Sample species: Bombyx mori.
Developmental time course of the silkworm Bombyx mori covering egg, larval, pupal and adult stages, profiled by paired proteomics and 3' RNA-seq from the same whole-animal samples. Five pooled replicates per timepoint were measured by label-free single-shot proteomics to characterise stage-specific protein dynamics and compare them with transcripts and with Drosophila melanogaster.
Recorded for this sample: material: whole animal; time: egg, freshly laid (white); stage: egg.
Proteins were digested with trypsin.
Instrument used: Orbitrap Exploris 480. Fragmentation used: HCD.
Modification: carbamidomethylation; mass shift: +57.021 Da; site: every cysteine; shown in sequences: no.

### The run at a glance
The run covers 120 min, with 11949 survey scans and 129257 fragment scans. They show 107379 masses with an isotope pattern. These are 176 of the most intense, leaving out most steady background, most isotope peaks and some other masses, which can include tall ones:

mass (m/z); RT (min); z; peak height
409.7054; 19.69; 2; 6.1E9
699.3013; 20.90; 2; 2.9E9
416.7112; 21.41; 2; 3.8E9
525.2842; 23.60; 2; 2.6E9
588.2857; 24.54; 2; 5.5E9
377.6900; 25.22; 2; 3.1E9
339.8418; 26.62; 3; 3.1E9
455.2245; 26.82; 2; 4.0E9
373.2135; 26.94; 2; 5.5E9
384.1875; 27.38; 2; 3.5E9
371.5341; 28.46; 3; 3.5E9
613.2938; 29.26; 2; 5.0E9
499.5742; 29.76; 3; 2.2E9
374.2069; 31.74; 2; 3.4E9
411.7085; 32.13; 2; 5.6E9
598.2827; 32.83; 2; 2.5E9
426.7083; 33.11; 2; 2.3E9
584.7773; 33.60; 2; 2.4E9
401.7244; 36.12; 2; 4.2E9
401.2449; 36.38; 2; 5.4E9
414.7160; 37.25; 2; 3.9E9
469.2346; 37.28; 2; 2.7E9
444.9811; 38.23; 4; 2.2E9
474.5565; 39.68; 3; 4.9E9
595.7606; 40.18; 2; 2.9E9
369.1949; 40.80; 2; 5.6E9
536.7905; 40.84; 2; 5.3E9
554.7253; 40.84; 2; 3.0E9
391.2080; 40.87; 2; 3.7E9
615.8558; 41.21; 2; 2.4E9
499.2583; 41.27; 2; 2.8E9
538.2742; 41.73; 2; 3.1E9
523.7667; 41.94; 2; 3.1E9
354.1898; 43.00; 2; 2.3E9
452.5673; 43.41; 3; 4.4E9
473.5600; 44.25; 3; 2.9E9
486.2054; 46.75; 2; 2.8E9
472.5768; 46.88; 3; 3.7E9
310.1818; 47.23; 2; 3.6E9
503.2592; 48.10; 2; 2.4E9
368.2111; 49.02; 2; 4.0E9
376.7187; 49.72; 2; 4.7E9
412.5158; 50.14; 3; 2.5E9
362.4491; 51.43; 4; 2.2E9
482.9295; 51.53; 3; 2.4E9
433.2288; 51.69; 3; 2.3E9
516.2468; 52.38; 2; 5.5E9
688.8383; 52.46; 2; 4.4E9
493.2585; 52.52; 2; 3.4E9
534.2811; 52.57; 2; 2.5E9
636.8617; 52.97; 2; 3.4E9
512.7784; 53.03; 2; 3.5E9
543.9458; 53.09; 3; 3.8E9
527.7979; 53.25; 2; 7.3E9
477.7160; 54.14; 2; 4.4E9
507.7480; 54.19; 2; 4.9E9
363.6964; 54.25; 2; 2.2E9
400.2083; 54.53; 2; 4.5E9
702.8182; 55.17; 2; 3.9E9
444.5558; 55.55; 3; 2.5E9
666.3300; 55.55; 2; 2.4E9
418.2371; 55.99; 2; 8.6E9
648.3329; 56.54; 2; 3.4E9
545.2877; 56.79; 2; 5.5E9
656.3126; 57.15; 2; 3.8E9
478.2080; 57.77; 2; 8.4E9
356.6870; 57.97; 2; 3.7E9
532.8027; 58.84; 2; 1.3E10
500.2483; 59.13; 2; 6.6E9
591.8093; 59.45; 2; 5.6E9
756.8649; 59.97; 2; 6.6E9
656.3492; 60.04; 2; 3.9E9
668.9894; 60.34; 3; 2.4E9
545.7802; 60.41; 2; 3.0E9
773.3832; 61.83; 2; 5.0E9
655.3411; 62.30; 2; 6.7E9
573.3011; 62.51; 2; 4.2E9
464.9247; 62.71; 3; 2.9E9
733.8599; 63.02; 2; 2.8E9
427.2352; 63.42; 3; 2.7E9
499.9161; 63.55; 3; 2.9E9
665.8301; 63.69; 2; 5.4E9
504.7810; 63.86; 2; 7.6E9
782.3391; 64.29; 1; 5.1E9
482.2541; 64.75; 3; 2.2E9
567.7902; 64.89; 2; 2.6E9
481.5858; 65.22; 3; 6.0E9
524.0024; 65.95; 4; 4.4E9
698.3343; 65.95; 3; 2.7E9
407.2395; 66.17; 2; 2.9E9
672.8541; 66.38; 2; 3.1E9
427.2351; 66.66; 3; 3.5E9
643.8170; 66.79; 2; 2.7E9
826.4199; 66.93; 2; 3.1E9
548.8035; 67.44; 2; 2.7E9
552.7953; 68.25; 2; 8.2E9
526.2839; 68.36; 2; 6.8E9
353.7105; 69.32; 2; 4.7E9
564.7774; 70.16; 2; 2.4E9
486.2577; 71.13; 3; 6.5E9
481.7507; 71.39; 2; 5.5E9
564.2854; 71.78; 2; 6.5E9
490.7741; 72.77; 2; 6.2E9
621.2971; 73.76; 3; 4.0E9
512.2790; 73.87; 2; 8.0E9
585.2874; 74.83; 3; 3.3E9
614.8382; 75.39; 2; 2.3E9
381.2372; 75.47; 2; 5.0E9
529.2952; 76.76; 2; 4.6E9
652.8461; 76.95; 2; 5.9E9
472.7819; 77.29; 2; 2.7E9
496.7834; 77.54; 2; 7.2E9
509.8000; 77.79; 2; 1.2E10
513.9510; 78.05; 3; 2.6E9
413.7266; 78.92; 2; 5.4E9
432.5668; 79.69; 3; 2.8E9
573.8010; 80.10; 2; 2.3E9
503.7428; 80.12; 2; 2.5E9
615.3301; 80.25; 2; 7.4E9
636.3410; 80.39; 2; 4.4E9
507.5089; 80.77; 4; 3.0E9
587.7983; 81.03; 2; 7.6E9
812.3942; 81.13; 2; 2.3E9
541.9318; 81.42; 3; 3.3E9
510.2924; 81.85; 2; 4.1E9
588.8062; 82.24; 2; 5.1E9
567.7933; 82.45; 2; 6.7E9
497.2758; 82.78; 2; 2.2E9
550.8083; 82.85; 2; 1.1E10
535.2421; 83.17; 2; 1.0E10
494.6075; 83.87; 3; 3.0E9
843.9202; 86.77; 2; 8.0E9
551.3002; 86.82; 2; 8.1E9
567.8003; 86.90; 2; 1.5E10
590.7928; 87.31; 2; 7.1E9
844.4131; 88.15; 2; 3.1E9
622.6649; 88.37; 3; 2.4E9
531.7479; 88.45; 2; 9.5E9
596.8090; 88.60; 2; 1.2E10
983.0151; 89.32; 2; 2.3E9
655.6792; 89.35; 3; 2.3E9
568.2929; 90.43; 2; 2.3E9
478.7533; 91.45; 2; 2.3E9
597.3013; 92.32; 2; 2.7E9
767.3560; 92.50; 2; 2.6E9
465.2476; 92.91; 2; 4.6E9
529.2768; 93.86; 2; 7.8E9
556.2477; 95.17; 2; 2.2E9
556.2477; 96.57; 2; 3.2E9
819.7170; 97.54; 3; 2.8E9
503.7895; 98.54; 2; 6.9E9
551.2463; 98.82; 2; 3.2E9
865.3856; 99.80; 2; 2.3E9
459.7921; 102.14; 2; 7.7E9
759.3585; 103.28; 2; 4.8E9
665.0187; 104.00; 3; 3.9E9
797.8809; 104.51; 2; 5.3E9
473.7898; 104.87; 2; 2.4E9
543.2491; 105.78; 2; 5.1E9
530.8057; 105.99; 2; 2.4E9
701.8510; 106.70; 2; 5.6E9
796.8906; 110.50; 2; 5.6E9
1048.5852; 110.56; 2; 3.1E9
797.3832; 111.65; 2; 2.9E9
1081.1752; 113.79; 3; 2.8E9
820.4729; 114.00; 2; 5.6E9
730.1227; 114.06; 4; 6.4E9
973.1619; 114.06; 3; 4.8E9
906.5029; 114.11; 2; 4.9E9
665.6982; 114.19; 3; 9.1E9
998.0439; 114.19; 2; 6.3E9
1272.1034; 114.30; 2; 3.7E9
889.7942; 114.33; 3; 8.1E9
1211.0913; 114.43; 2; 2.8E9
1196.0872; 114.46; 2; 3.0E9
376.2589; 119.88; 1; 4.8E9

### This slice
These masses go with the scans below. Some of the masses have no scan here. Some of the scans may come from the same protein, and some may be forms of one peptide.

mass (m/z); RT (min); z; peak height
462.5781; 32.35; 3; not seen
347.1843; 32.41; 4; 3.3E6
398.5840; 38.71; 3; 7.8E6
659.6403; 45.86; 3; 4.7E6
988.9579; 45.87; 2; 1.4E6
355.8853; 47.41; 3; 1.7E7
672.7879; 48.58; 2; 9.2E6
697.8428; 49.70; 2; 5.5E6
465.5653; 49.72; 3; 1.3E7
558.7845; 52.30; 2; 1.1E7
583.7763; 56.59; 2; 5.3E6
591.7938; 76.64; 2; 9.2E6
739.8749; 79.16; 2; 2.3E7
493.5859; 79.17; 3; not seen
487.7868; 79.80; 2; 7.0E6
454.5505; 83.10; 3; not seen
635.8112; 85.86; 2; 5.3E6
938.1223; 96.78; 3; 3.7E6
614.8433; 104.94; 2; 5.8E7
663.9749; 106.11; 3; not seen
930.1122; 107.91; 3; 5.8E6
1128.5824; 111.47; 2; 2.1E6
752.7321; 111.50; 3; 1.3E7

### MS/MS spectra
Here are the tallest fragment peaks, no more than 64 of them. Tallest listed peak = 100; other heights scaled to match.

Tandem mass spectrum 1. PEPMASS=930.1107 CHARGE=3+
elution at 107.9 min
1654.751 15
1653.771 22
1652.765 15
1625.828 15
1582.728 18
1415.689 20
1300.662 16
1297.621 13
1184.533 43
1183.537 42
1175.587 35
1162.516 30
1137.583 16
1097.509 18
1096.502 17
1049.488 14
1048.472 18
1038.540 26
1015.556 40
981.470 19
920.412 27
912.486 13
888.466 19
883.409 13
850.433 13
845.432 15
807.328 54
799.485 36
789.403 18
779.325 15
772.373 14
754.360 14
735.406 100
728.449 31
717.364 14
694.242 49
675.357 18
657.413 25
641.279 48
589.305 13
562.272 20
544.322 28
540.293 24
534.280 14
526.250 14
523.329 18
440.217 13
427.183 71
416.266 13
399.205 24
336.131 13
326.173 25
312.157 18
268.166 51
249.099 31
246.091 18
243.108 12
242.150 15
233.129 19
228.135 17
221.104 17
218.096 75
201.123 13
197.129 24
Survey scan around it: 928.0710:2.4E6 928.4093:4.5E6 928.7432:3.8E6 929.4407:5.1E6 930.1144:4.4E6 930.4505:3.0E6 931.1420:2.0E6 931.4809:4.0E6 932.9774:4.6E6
Best match: NMPGLMYLNVAGNNLSDMDPDTFKK selected as M+3
Probability: 0.85
From: Uncharacterized protein (A0A8R2LV52)
Interpreted peaks:
- a2, 218.096
- b2, 246.091
- y4, 523.329
- y6, 735.406
- y7, 850.433
- y8, 981.470
- y9, 1096.502
- y9 isotope, 1097.509
- y10, 1183.537
- y10 isotope, 1184.533
- y15, 1652.765
- y15 isotope, 1653.771

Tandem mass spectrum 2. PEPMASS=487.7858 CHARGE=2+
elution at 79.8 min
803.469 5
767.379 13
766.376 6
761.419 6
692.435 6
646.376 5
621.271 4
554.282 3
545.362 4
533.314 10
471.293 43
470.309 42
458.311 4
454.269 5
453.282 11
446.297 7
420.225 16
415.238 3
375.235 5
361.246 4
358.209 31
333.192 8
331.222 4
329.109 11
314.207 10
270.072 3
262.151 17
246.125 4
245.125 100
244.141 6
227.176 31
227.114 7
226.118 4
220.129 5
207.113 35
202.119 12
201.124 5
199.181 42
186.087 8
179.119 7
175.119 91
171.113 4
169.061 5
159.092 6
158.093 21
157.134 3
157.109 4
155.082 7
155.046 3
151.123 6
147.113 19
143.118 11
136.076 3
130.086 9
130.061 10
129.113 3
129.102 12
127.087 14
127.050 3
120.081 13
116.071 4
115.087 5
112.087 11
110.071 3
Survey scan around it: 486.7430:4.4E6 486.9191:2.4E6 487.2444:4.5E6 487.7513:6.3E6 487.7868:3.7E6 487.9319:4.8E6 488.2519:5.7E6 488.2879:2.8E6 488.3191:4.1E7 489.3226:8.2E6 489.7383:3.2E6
Best match: GPQFAITIK
Probability: 0.90
From: phenylalanine--tRNA ligase (FRSA, E0D4V6)
Interpreted peaks:
- immonium F, 120.081
- a2, 127.087
- y1-H2O, 129.102
- y1-NH3, 130.086
- y1, 147.113
- b2, 155.082
- y3, 361.246
- y5, 545.362
- y6, 692.435
- y7-NH3, 803.469

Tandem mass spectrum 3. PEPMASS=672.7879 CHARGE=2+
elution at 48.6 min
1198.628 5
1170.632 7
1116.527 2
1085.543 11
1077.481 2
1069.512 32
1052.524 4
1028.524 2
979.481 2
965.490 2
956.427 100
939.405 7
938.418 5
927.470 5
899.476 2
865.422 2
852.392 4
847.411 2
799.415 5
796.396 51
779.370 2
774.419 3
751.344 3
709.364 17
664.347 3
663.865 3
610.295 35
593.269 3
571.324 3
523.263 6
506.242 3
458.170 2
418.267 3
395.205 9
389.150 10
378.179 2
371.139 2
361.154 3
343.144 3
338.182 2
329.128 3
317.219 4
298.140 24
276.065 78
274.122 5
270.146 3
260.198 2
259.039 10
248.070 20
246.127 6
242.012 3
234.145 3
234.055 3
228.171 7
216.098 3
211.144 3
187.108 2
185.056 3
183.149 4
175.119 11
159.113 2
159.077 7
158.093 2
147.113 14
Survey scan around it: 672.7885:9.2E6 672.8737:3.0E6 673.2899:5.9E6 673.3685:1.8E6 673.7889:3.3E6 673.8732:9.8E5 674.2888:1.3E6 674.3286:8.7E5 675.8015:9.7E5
Best match: DCICSVSQGYR
Probability: 0.99
From: Uncharacterized protein (A0A8R2LV52)
Interpreted peaks:
- y1-NH3, 158.093
- y1, 175.119
- internal SQ, 216.098
- internal CI-CO, 246.127
- a2, 248.070
- internal CI, 274.122
- b2, 276.065
- y2, 338.182
- a3, 361.154
- b3-H2O, 371.139
- y3-NH3, 378.179
- b3, 389.150
- y3, 395.205
- y4-NH3, 506.242
- y4, 523.263
- y5-NH3, 593.269
- y5, 610.295
- y6, 709.364
- y7-NH3, 779.370
- y7, 796.396
- y8-H2O, 938.418
- y8-NH3, 939.405
- y8, 956.427
- y9, 1069.512
Further peaks fit a co-eluting peptide: VSVREPMQTGIK, charge 2, m/z 672.87; its peaks: y1 147.113, b2 187.108, y2 260.198, y3 317.219, y4 418.267, b5 571.324, y7 774.419, b7 799.415, b8 927.470, b9 1028.524, b10 1085.543, b11 1198.628

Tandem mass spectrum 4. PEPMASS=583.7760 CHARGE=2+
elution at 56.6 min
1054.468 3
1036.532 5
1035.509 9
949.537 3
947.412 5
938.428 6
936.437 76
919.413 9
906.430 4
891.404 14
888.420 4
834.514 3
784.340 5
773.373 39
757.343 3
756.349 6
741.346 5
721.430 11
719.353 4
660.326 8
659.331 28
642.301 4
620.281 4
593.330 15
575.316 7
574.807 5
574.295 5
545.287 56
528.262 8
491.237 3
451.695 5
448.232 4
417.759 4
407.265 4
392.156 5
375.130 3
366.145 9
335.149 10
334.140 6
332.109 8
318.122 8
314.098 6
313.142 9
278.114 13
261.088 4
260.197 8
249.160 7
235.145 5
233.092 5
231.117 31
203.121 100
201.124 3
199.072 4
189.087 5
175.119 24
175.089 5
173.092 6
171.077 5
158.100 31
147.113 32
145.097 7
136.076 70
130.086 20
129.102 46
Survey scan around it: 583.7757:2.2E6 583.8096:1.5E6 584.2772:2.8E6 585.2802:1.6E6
Best match: MVYNNPICR
Probability: 0.99
From: phenylalanine--tRNA ligase (FRSA, E0D4V6)
Interpreted peaks:
- immonium Y, 136.076
- y1, 175.119
- a2, 203.121
- b2, 231.117
- internal YN, 278.114
- y2-NH3, 318.122
- y2, 335.149
- internal YNN, 392.156
- y3, 448.232
- y4-NH3, 528.262
- y4, 545.287
- y5-NH3, 642.301
- y5, 659.331
- y6-NH3, 756.349
- y6, 773.373
- y7-NH3, 919.413
- y7, 936.437
- y8, 1035.509
Further peaks fit a co-eluting peptide: ESDLKGEFLK, charge 2, m/z 583.31; its peaks: y1 147.113, y2 260.197, b3 332.109, y3 407.265, y5 593.330, y6 721.430, y7 834.514, y8 949.537

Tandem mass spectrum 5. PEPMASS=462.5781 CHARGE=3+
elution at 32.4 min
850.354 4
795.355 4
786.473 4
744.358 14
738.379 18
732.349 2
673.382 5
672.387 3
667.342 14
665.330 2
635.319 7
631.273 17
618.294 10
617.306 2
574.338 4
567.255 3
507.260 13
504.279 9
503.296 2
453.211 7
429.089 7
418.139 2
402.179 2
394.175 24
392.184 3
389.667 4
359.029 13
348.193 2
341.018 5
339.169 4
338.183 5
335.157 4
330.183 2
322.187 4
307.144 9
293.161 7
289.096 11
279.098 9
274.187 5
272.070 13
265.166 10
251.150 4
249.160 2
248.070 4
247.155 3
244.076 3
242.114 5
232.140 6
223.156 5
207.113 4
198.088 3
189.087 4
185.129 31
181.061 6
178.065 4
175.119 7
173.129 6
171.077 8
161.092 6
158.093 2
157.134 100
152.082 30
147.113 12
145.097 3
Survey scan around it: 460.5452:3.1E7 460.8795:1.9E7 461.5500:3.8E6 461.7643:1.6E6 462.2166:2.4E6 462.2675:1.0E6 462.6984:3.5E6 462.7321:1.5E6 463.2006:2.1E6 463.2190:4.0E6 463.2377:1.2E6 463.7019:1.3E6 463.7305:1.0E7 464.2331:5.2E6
Best match: SLHPETFANNKK
Probability: 0.90
From: Uncharacterized protein (A0A8R2LV52)
Interpreted peaks:
- y1, 147.113
- a2, 173.129
- b3, 338.183
- y4, 503.296
- y5, 574.338
- b6, 665.330

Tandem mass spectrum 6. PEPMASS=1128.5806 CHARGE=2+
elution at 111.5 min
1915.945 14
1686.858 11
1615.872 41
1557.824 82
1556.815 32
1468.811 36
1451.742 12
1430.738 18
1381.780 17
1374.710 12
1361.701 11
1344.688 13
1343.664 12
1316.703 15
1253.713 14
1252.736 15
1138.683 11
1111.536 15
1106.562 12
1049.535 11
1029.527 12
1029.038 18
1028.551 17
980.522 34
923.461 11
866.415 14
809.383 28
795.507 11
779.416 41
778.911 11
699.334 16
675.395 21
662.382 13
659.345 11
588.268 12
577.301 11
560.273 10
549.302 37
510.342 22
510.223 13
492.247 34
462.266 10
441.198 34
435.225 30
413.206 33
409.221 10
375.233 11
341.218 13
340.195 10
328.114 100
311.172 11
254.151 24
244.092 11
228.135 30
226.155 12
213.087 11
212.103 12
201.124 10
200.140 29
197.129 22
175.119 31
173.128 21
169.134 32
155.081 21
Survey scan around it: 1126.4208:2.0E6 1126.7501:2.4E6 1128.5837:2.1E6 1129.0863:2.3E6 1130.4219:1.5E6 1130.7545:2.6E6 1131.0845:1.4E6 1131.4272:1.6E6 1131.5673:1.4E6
Best match: SLPDDIFSENTELATLHLLK
Probability: 0.90
From: Uncharacterized protein (A0A8R2LV52)
Interpreted peaks:
- a2, 173.128
- b2, 201.124
- b4, 413.206
- b5-H2O, 510.223
- y4, 510.342
- y7, 795.507
- y18++, 1028.551
- y10, 1138.683
- y11, 1252.736
- y12, 1381.780
- y13, 1468.811
- y14, 1615.872

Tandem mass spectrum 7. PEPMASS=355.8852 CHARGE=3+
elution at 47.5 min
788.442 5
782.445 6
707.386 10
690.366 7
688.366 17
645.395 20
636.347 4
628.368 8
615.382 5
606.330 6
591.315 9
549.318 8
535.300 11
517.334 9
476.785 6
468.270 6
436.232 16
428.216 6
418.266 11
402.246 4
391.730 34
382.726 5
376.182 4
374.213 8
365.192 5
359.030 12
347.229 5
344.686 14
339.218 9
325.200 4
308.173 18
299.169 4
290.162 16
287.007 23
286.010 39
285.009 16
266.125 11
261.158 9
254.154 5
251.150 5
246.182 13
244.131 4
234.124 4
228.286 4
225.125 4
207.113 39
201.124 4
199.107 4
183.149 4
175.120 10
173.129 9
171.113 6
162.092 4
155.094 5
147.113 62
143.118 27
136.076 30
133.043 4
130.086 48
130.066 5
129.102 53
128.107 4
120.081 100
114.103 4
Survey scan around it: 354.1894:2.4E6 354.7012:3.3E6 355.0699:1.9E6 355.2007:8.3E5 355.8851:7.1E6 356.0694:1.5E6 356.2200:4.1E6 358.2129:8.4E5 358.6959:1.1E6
Best match: LGLHQVATVK
Probability: 0.99
From: Uncharacterized protein (A0A8R2LV52)
Interpreted peaks:
- y1-H2O, 129.102
- y1-NH3, 130.086
- a2, 143.118
- y1, 147.113
- b2, 171.113
- y4-NH3++, 201.124
- y2, 246.182
- internal QVA, 299.169
- internal GLH, 308.173
- y3, 347.229
- internal HQV, 365.192
- y7-H2O++, 382.726
- y7++, 391.730
- y4, 418.266
- internal GLHQ, 436.232
- y9-NH3++, 468.270
- y9++, 476.785
- y5, 517.334
- b5, 549.318
- y6-NH3, 628.368
- y6, 645.395
- y7, 782.445

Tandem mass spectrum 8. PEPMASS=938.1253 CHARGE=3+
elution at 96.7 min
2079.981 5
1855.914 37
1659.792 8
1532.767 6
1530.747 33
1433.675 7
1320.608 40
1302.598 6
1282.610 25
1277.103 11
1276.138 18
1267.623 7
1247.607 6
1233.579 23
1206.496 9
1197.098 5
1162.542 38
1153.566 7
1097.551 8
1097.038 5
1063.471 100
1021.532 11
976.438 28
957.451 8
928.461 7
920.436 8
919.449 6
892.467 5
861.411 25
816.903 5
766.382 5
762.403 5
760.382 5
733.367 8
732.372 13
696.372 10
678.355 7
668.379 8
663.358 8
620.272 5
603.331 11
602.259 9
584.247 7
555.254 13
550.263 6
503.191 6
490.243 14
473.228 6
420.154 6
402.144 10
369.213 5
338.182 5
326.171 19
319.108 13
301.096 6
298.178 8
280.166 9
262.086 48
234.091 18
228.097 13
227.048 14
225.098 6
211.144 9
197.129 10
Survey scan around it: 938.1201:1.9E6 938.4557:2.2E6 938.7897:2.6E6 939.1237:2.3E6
Best match: TCGTTVISHPVEPLSAVSDEEIWER
Probability: 0.99
From: Uncharacterized protein (A0A8R2LV52)
Interpreted peaks:
- internal PV, 197.129
- internal PL, 211.144
- internal SH, 225.098
- a2, 234.091
- b2, 262.086
- internal PLS-H2O, 280.166
- internal PLS, 298.178
- b3-H2O, 301.096
- b3, 319.108
- internal PVE, 326.171
- internal ISH, 338.182
- internal PLSA, 369.213
- b4-H2O, 402.144
- b4, 420.154
- y3, 490.243
- b5-H2O, 503.191
- b6-H2O, 602.259
- y4, 603.331
- b6, 620.272
- y5, 732.372
- b16-H2O++, 816.903
- y6, 861.411
- y16-H2O++, 919.449
- y16++, 928.461
- b9, 957.451
- y7, 976.438
- y8, 1063.471
- y19++, 1097.038
- b11, 1153.566
- y9, 1162.542
- y21++, 1197.098
- y10, 1233.579
- y23-NH3++, 1267.623
- y23++, 1276.138
- b12, 1282.610
- y11-H2O, 1302.598
- y11, 1320.608
- y13, 1530.747
- y14, 1659.792
- y16, 1855.914
- y18, 2079.981

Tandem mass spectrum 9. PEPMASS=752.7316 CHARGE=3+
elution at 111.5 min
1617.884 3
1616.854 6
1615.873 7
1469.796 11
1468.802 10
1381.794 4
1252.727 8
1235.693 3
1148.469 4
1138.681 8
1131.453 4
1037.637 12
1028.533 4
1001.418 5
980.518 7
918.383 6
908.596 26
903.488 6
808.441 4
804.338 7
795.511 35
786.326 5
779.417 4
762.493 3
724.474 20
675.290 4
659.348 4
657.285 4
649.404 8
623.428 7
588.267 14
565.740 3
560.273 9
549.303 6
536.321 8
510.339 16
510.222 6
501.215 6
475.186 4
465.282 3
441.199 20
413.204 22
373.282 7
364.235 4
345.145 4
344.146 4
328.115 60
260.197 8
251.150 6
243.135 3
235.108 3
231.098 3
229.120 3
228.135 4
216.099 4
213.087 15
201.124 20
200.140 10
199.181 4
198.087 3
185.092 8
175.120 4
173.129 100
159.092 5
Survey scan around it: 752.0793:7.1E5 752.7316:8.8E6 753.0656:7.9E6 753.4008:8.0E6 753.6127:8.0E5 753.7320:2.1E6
Same neutral mass as scan 6, in a different charge state and at about the same time. Shared peaks include scan 6's b4, y4, y7, y10, y11, y13, y14 and y18++.
Best match: SLPDDIFSENTELATLHLLK
Probability: 0.99
From: Uncharacterized protein (A0A8R2LV52)
Interpreted peaks:
- a2, 173.129
- internal PD-CO, 185.092
- internal NT-H2O, 198.087
- b2, 201.124
- internal PD, 213.087
- internal NT, 216.099
- internal DI, 229.120
- internal TE, 231.098
- internal FS, 235.108
- internal EL, 243.135
- internal LH, 251.150
- y2, 260.197
- internal PDD, 328.115
- internal DDI, 344.146
- internal LHL, 364.235
- y3, 373.282
- b4, 413.204
- internal LPDD, 441.199
- internal TLHL, 465.282
- b5-H2O, 510.222
- y4, 510.339
- internal PDDIF, 588.267
- y5, 623.428
- y6, 724.474
- y7, 795.511
- y14++, 808.441
- y8, 908.596
- y18++, 1028.533
- y9, 1037.637
- y10, 1138.681
- y11-NH3, 1235.693
- y11, 1252.727
- y13, 1468.802
- y13 isotope, 1469.796
- y14, 1615.873

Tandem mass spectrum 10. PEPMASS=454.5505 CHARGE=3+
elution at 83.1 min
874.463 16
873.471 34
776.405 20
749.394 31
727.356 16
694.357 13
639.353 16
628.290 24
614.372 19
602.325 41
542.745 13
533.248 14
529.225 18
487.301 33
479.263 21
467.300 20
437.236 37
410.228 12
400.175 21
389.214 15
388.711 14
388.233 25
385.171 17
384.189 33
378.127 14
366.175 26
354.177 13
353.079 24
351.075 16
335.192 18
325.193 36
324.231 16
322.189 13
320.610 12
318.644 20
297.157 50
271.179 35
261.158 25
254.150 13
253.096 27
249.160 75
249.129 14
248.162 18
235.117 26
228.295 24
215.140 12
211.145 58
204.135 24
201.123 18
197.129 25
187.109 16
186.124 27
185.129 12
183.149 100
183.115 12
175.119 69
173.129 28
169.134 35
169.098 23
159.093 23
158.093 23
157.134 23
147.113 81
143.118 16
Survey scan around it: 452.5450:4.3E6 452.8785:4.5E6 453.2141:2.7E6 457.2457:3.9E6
Best match: no reliable match
A peptide near this m/z would explain some peaks: AGKPIFFDVNVR, charge 3, m/z 454.92; its peaks: y1 175.119, y3 388.233, b5 467.300, y4 487.301, y5 602.325, y6 749.394

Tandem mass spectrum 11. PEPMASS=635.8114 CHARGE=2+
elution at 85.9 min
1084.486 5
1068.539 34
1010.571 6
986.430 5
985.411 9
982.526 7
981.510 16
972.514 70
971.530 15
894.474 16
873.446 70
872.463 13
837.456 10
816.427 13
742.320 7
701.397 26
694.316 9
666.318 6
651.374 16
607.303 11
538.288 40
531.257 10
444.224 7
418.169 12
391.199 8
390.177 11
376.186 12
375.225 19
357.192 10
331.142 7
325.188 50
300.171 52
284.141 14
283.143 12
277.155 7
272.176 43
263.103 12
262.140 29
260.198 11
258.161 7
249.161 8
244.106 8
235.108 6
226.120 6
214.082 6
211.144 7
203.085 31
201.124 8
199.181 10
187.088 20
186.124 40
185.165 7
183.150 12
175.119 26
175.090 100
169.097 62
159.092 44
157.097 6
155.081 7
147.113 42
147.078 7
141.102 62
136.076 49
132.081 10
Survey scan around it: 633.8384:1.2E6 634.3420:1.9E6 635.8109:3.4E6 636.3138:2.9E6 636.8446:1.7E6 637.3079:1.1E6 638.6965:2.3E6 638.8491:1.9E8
Best match: AMSSGWIYIDK
Probability: 0.99
From: phenylalanine--tRNA ligase (FRSA, E0D4V6)
Interpreted peaks:
- immonium Y, 136.076
- y1, 147.113
- immonium W, 159.092
- a2, 175.090
- b2, 203.085
- y2, 262.140
- internal SGW, 331.142
- internal GWI, 357.192
- y3, 375.225
- internal SGWI, 444.224
- y4, 538.288
- y5, 651.374
- y6, 837.456
- y7, 894.474
- y8, 981.510
- y9, 1068.539

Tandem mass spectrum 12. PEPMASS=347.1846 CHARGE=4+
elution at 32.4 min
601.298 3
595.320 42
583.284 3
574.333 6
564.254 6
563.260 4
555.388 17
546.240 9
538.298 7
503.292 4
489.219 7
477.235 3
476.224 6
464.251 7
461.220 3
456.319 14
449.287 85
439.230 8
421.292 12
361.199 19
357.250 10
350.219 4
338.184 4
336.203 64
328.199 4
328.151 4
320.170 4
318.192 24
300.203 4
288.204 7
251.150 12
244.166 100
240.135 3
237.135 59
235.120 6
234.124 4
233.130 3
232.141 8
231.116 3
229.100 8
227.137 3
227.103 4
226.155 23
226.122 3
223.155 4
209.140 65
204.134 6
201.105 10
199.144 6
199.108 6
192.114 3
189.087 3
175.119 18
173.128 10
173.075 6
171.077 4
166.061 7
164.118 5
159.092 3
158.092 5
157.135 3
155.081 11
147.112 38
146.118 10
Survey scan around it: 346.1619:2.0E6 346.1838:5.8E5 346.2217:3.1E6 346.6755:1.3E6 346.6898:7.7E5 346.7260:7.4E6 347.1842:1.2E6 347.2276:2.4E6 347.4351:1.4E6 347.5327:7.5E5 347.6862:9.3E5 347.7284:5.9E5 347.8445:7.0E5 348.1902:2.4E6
The same neutral mass as scan 5, in a different charge state and at about the same time. The peaks in common include scan 5's b3, y1, y4 and y5.
Best match: SLHPETFANNKK
Probability: 0.90
From: Uncharacterized protein (A0A8R2LV52)
Interpreted peaks:
- y1, 147.112
- a2, 173.128
- y5+++, 192.114
- b3-H2O, 320.170
- b3, 338.184
- y6++, 361.199
- y4, 503.292
- y5, 574.333

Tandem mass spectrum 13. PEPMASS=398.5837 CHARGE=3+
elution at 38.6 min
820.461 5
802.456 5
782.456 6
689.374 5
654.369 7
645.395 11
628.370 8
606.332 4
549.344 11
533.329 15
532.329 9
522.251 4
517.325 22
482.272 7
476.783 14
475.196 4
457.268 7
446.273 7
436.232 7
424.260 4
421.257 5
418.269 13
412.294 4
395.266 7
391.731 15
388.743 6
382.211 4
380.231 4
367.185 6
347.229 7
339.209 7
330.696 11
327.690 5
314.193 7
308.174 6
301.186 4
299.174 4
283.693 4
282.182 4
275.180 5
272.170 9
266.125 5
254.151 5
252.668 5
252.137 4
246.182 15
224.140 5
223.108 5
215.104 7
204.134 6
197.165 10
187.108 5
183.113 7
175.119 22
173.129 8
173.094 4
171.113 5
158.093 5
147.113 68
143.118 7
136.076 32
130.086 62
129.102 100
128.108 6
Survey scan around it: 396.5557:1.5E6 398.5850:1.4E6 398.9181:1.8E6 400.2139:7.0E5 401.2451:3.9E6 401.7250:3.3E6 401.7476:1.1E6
Against scan 7, this peptide measures about 128.10 Da heavier. Shared peaks include that scan's y1, y2, y3, y4, y6, y7, y7++ and y9++.
Best match: KLGLHQVATVK
Probability: 0.99
From: Uncharacterized protein (A0A8R2LV52)
Interpreted peaks:
- y1-H2O, 129.102
- y1-NH3, 130.086
- internal LG-CO, 143.118
- y1, 147.113
- internal LG, 171.113
- internal AT, 173.094
- y2, 246.182
- internal HQ, 266.125
- b5++, 275.180
- b3-NH3, 282.182
- internal QVA, 299.174
- internal GLH, 308.174
- y6-H2O++, 314.193
- b6-NH3++, 330.696
- b6++, 339.209
- y3, 347.229
- b7-NH3++, 380.231
- b7++, 388.743
- y7++, 391.731
- b4-NH3, 395.266
- b4, 412.294
- y4, 418.269
- internal LGLH, 421.257
- b8++, 424.260
- internal GLHQ, 436.232
- y9++, 476.783
- b5-NH3, 532.329
- y10++, 533.329
- b5, 549.344
- y6-NH3, 628.370
- y6, 645.395
- y7, 782.456

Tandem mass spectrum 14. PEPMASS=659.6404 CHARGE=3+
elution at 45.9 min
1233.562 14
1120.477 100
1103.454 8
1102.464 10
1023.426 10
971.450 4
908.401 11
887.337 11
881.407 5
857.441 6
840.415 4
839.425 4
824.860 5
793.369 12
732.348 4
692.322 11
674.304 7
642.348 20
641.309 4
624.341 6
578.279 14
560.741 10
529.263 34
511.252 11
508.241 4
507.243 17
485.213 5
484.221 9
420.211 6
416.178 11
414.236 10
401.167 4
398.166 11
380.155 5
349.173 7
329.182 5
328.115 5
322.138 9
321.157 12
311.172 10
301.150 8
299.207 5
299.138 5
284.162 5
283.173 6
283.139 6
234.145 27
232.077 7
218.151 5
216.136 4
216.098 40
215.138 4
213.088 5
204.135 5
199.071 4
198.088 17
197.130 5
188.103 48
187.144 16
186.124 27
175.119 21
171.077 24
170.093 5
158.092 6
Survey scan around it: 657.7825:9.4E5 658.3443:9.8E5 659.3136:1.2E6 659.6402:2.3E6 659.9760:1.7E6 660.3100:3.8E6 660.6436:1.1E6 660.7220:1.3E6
Best match: NTLDDGKIPDDTNASADSK
Probability: 0.99
From: Uncharacterized protein (A0A8R2LV52)
Interpreted peaks:
- internal GK, 186.124
- internal TL-CO, 187.144
- a2, 188.103
- internal TL-H2O, 197.130
- b2-H2O, 198.088
- b2-NH3, 199.071
- internal PD, 213.088
- internal TL, 215.138
- b2, 216.098
- y2-H2O, 216.136
- y2, 234.145
- internal GKI, 299.207
- internal DGK, 301.150
- b3-H2O, 311.172
- internal PDD, 328.115
- b3, 329.182
- y3, 349.173
- internal LDDG, 401.167
- internal DGKI, 414.236
- internal DDGK, 416.178
- y4, 420.211
- y5, 507.243
- y11++, 560.741
- y6, 578.279
- y7-H2O, 674.304
- y7, 692.322
- y8, 793.369
- b8-H2O, 839.425
- b8-NH3, 840.415
- b8, 857.441
- y17++, 881.407
- y9, 908.401
- y10, 1023.426
- y11-H2O, 1102.464
- y11-NH3, 1103.454
- y11, 1120.477
- y12, 1233.562

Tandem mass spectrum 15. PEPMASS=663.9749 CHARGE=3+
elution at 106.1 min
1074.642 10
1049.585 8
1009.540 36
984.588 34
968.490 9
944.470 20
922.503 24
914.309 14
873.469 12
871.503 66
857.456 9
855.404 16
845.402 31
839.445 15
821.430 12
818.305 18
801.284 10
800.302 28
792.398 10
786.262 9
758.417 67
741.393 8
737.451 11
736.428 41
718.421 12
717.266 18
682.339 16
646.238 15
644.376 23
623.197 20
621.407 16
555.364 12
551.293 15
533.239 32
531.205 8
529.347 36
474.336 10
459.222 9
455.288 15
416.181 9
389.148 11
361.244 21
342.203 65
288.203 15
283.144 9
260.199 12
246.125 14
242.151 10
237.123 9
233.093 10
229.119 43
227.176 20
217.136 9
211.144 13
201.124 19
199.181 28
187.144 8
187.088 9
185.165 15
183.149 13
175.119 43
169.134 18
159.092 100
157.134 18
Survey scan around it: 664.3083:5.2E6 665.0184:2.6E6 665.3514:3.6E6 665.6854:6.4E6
Best match: DGKDDDATYSWDFLTIK
Probability: 0.99
From: Uncharacterized protein (A0A8R2LV52)
Interpreted peaks:
- immonium W, 159.092
- y2, 260.199
- b3-H2O, 283.144
- y3, 361.244
- internal SWD, 389.148
- b4, 416.181
- y4, 474.336
- b5, 531.205
- y5, 621.407
- b6, 646.238
- b7, 717.266
- y6-H2O, 718.421
- y6, 736.428
- b8-H2O, 800.302
- b8-NH3, 801.284
- b8, 818.305
- y14++, 845.402
- y7, 922.503
- y8, 1009.540

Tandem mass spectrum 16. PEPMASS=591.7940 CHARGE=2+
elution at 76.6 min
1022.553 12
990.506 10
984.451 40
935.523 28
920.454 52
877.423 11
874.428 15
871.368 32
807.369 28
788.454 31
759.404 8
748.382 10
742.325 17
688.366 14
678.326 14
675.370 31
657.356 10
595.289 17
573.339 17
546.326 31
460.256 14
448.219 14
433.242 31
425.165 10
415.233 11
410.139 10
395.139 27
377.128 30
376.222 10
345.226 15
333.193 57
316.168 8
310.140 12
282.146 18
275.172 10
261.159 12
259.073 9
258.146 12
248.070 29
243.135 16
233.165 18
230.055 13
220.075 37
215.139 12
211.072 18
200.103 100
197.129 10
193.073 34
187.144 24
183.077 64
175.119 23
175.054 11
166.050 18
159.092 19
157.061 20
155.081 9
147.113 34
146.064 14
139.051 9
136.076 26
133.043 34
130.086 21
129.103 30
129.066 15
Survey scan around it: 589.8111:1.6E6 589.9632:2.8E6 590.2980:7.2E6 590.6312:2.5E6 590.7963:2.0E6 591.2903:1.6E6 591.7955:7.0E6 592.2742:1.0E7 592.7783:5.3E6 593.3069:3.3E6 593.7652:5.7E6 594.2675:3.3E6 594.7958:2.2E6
Best match: CSFLEIGTQK
Probability: 0.99
From: Uncharacterized protein (A0A8R2LV52)
Interpreted peaks:
- y1-H2O, 129.103
- y1-NH3, 130.086
- a1, 133.043
- y1, 147.113
- a2, 220.075
- b2, 248.070
- y2-NH3, 258.146
- y2, 275.172
- y3, 376.222
- b3-H2O, 377.128
- b3, 395.139
- y4-H2O, 415.233
- y4, 433.242
- y5, 546.326
- y6-H2O, 657.356
- y6, 675.370
- y7, 788.454
- b7, 807.369
- y8, 935.523
- y9, 1022.553
Further peaks fit a co-eluting peptide: AQIEM[Oxidation]FDWK, charge 2, m/z 592.27; its peaks: b2 200.103, y2 333.193, y3 448.219, y4 595.289, y5 742.325, y6 871.368, y7 984.451

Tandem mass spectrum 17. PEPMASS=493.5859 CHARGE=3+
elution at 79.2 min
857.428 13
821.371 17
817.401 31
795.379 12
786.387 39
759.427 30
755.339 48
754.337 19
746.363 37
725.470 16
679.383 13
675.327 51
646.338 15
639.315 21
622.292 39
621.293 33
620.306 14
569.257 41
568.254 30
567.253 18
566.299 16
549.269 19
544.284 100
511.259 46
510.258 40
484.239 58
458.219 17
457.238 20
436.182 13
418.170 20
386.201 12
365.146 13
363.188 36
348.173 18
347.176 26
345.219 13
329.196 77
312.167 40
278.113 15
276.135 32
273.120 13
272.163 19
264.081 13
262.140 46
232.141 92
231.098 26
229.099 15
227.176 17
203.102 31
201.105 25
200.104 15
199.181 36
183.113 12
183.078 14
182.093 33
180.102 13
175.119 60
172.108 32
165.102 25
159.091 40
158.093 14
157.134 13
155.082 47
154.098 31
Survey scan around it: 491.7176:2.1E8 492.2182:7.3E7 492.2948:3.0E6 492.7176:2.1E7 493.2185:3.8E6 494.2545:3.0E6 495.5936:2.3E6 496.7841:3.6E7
Best match: YNSAIIAAMSQPGR
Probability: 0.99
From: Uncharacterized protein (A0A8R2LV52)
Interpreted peaks:
- y1-NH3, 158.093
- y3++, 165.102
- y1, 175.119
- y2, 232.141
- internal SAI, 272.163
- internal NSA, 273.120
- b2, 278.113
- y3-NH3, 312.167
- y3, 329.196
- b3, 365.146
- internal NSAI, 386.201
- b4-H2O, 418.170
- b4, 436.182
- y9-NH3++, 457.238
- y5, 544.284
- b5, 549.269
- y6, 675.327
- y7, 746.363
- y8, 817.401

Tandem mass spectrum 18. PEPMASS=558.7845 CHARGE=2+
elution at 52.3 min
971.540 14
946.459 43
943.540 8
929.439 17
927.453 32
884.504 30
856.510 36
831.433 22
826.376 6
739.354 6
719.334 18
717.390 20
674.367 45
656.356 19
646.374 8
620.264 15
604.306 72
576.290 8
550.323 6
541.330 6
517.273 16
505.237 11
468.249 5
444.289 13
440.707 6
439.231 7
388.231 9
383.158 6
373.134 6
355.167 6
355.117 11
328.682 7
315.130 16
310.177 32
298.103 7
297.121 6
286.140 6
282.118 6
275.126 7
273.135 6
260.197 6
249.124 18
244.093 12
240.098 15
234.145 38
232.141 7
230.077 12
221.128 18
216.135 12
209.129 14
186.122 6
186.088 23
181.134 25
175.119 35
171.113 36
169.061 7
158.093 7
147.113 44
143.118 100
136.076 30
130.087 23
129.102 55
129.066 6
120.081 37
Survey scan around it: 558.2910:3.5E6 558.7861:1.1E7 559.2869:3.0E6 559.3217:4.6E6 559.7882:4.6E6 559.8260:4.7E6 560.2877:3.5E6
Best match: GIDNLSENVR
Probability: 0.99
From: phenylalanine--tRNA ligase (FRSA, E0D4V6)
Interpreted peaks:
- a2, 143.118
- y1-NH3, 158.093
- b2, 171.113
- y1, 175.119
- b3, 286.140
- b4-NH3, 383.158
- y3, 388.231
- y4, 517.273
- y5, 604.306
- y6, 717.390
- y7, 831.433
- y8-NH3, 929.439
- y8, 946.459

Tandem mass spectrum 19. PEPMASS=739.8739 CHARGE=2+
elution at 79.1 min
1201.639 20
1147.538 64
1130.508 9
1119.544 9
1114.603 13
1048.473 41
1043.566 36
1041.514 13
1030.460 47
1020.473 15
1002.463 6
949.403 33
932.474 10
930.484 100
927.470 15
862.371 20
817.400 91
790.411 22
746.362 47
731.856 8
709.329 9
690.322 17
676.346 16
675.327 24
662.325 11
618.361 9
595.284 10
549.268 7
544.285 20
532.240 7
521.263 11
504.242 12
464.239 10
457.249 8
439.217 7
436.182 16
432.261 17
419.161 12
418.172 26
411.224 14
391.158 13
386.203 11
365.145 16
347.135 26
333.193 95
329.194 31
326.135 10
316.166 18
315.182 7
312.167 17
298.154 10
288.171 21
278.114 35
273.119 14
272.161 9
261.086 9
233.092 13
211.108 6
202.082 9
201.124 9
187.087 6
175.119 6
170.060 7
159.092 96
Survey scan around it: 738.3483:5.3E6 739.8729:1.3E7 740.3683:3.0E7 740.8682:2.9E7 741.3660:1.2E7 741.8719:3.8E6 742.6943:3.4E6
Same neutral mass as scan 17, in a different charge state and at about the same time. The peaks in common include that scan's b4, b5, y1, y3, y5, y6, y7 and y8.
Best match: YNSAIIAAMSQPGR
Probability: 0.99
From: Uncharacterized protein (A0A8R2LV52)
Interpreted peaks:
- y1, 175.119
- internal NS, 202.082
- b2-NH3, 261.086
- internal SAI, 272.161
- internal NSA, 273.119
- b2, 278.114
- y3-NH3, 312.167
- y3, 329.194
- b3-H2O, 347.135
- b3, 365.145
- internal NSAI, 386.203
- b4-H2O, 418.172
- b4-NH3, 419.161
- b4, 436.182
- y4, 457.249
- b5-NH3, 532.240
- y5, 544.285
- b5, 549.268
- y6, 675.327
- y7, 746.362
- y8, 817.400
- y9, 930.484
- y10, 1043.566
- y11, 1114.603
- y12, 1201.639

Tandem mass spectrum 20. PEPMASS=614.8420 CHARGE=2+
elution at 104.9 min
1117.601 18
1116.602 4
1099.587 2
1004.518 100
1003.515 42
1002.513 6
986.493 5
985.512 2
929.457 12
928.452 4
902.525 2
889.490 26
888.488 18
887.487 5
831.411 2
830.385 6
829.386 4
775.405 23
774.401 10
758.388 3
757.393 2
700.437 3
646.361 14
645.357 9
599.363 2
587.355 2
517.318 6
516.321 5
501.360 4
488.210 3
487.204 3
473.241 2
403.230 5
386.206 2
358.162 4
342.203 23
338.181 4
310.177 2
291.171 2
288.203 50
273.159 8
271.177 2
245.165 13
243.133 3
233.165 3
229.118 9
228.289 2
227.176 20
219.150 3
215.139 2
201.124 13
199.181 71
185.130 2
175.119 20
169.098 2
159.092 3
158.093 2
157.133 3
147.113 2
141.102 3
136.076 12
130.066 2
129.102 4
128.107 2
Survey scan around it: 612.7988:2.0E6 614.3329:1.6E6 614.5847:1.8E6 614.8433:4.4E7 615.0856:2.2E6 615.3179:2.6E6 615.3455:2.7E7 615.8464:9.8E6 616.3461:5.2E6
Best match: LLDLEELDLR
Probability: 0.99
From: Uncharacterized protein (A0A8R2LV52)
Interpreted peaks:
- y1-NH3, 158.093
- y1, 175.119
- a2, 199.181
- b2, 227.176
- y2-NH3, 271.177
- y2, 288.203
- b3, 342.203
- internal DLE, 358.162
- y3-NH3, 386.206
- y3, 403.230
- internal DLEE, 487.204
- y5, 645.357
- y6, 774.401
- y7, 887.487
- y8, 1002.513

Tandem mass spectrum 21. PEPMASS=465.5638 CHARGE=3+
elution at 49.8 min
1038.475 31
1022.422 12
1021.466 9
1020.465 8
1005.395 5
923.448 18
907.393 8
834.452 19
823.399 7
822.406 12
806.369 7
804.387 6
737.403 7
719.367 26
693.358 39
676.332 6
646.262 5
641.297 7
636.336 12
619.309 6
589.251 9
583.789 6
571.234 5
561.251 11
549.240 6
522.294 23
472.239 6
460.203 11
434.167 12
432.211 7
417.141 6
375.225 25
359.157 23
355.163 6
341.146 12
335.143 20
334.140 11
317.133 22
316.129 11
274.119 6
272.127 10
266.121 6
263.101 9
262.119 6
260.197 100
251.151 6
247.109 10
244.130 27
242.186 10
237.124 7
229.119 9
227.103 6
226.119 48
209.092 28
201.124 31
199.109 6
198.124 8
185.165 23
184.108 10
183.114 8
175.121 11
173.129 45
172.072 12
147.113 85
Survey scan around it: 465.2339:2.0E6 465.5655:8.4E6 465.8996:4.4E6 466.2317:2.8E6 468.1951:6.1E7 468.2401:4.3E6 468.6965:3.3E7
Best match: IDKDTEGNFDLK
Probability: 0.99
From: Uncharacterized protein (A0A8R2LV52)
Interpreted peaks:
- y1, 147.113
- internal GN, 172.072
- a2, 201.124
- b2, 229.119
- y2-H2O, 242.186
- internal DK, 244.130
- y2, 260.197
- internal NF, 262.119
- internal FD, 263.101
- internal DKD, 359.157
- y3, 375.225
- internal GNFD, 434.167
- internal DKDT, 460.203
- b4, 472.239
- y4, 522.294
- y10++, 583.789
- y5-NH3, 619.309
- y5, 636.336
- y11++, 641.297
- y6-NH3, 676.332
- y6, 693.358
- y7-H2O, 804.387
- y7, 822.406
- y8, 923.448
- b9, 1020.465
- b9 isotope, 1021.466
- y9, 1038.475

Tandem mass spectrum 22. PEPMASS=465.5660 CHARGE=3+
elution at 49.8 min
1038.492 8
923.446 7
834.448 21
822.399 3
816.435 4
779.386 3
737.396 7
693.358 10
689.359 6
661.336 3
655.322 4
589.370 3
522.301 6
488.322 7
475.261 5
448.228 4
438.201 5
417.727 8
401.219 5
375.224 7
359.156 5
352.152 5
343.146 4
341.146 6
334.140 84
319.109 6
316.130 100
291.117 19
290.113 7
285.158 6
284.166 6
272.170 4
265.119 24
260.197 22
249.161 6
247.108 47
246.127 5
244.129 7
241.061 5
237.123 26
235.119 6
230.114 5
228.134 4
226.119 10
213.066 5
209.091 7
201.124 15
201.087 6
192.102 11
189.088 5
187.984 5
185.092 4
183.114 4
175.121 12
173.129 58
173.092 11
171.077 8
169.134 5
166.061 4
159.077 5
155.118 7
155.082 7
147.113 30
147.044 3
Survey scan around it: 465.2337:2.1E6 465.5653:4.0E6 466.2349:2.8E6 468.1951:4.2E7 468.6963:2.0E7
The same precursor as scan 21 and at about the same time. Recurring here: scan 21's y1, y2, y3, y6, y7 and y8.
Best match: IDKDTEGNFDLK
Probability: 0.90
From: Uncharacterized protein (A0A8R2LV52)
Interpreted peaks:
- y1, 147.113
- a2, 201.124
- y2, 260.197
- y3, 375.224
- y6, 693.358
- y7, 822.399
- y8, 923.446

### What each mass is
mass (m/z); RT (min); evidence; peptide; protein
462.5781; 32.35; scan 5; SLHPETFANNKK; Uncharacterized protein (A0A8R2LV52)
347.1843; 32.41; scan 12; SLHPETFANNKK; Uncharacterized protein (A0A8R2LV52)
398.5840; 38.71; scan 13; KLGLHQVATVK; Uncharacterized protein (A0A8R2LV52)
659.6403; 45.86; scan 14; NTLDDGKIPDDTNASADSK; Uncharacterized protein (A0A8R2LV52)
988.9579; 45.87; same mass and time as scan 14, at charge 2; NTLDDGKIPDDTNASADSK; Uncharacterized protein (A0A8R2LV52)
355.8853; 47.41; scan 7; LGLHQVATVK; Uncharacterized protein (A0A8R2LV52)
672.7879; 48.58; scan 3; DCICSVSQGYR; Uncharacterized protein (A0A8R2LV52)
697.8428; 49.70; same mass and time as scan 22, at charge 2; IDKDTEGNFDLK; Uncharacterized protein (A0A8R2LV52)
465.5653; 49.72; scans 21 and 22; IDKDTEGNFDLK; Uncharacterized protein (A0A8R2LV52)
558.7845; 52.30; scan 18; GIDNLSENVR; FRSA
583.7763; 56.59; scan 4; MVYNNPICR; FRSA
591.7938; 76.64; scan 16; CSFLEIGTQK; Uncharacterized protein (A0A8R2LV52)
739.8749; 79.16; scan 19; YNSAIIAAMSQPGR; Uncharacterized protein (A0A8R2LV52)
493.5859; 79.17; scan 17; YNSAIIAAMSQPGR; Uncharacterized protein (A0A8R2LV52)
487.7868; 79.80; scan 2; GPQFAITIK; FRSA
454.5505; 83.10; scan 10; no label; -
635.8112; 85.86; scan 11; AMSSGWIYIDK; FRSA
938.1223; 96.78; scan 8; TCGTTVISHPVEPLSAVSDEEIWER; Uncharacterized protein (A0A8R2LV52)
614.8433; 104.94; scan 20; LLDLEELDLR; Uncharacterized protein (A0A8R2LV52)
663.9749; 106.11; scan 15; DGKDDDATYSWDFLTIK; Uncharacterized protein (A0A8R2LV52)
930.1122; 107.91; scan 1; NMPGLMYLNVAGNNLSDMDPDTFKK selected as M+3; Uncharacterized protein (A0A8R2LV52)
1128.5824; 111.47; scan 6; SLPDDIFSENTELATLHLLK; Uncharacterized protein (A0A8R2LV52)
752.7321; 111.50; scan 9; SLPDDIFSENTELATLHLLK; Uncharacterized protein (A0A8R2LV52)

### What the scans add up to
- Scans 1, 3, 5, 6, 7, 8, 9, 12, 13, 14, 15, 16, 17, 19, 20, 21 and 22: 13 peptides of Uncharacterized protein (A0A8R2LV52). These scans cover residues 62-72, 76-85, 113-123, 155-166, 214-248, 254-273, 578-650 and 785-798 of its 855 residues.
- Scans 2, 4, 11 and 18: 4 peptides of phenylalanine--tRNA ligase (FRSA, E0D4V6). These scans cover residues 103-113, 141-150, 172-180 and 480-488 of its 491 residues.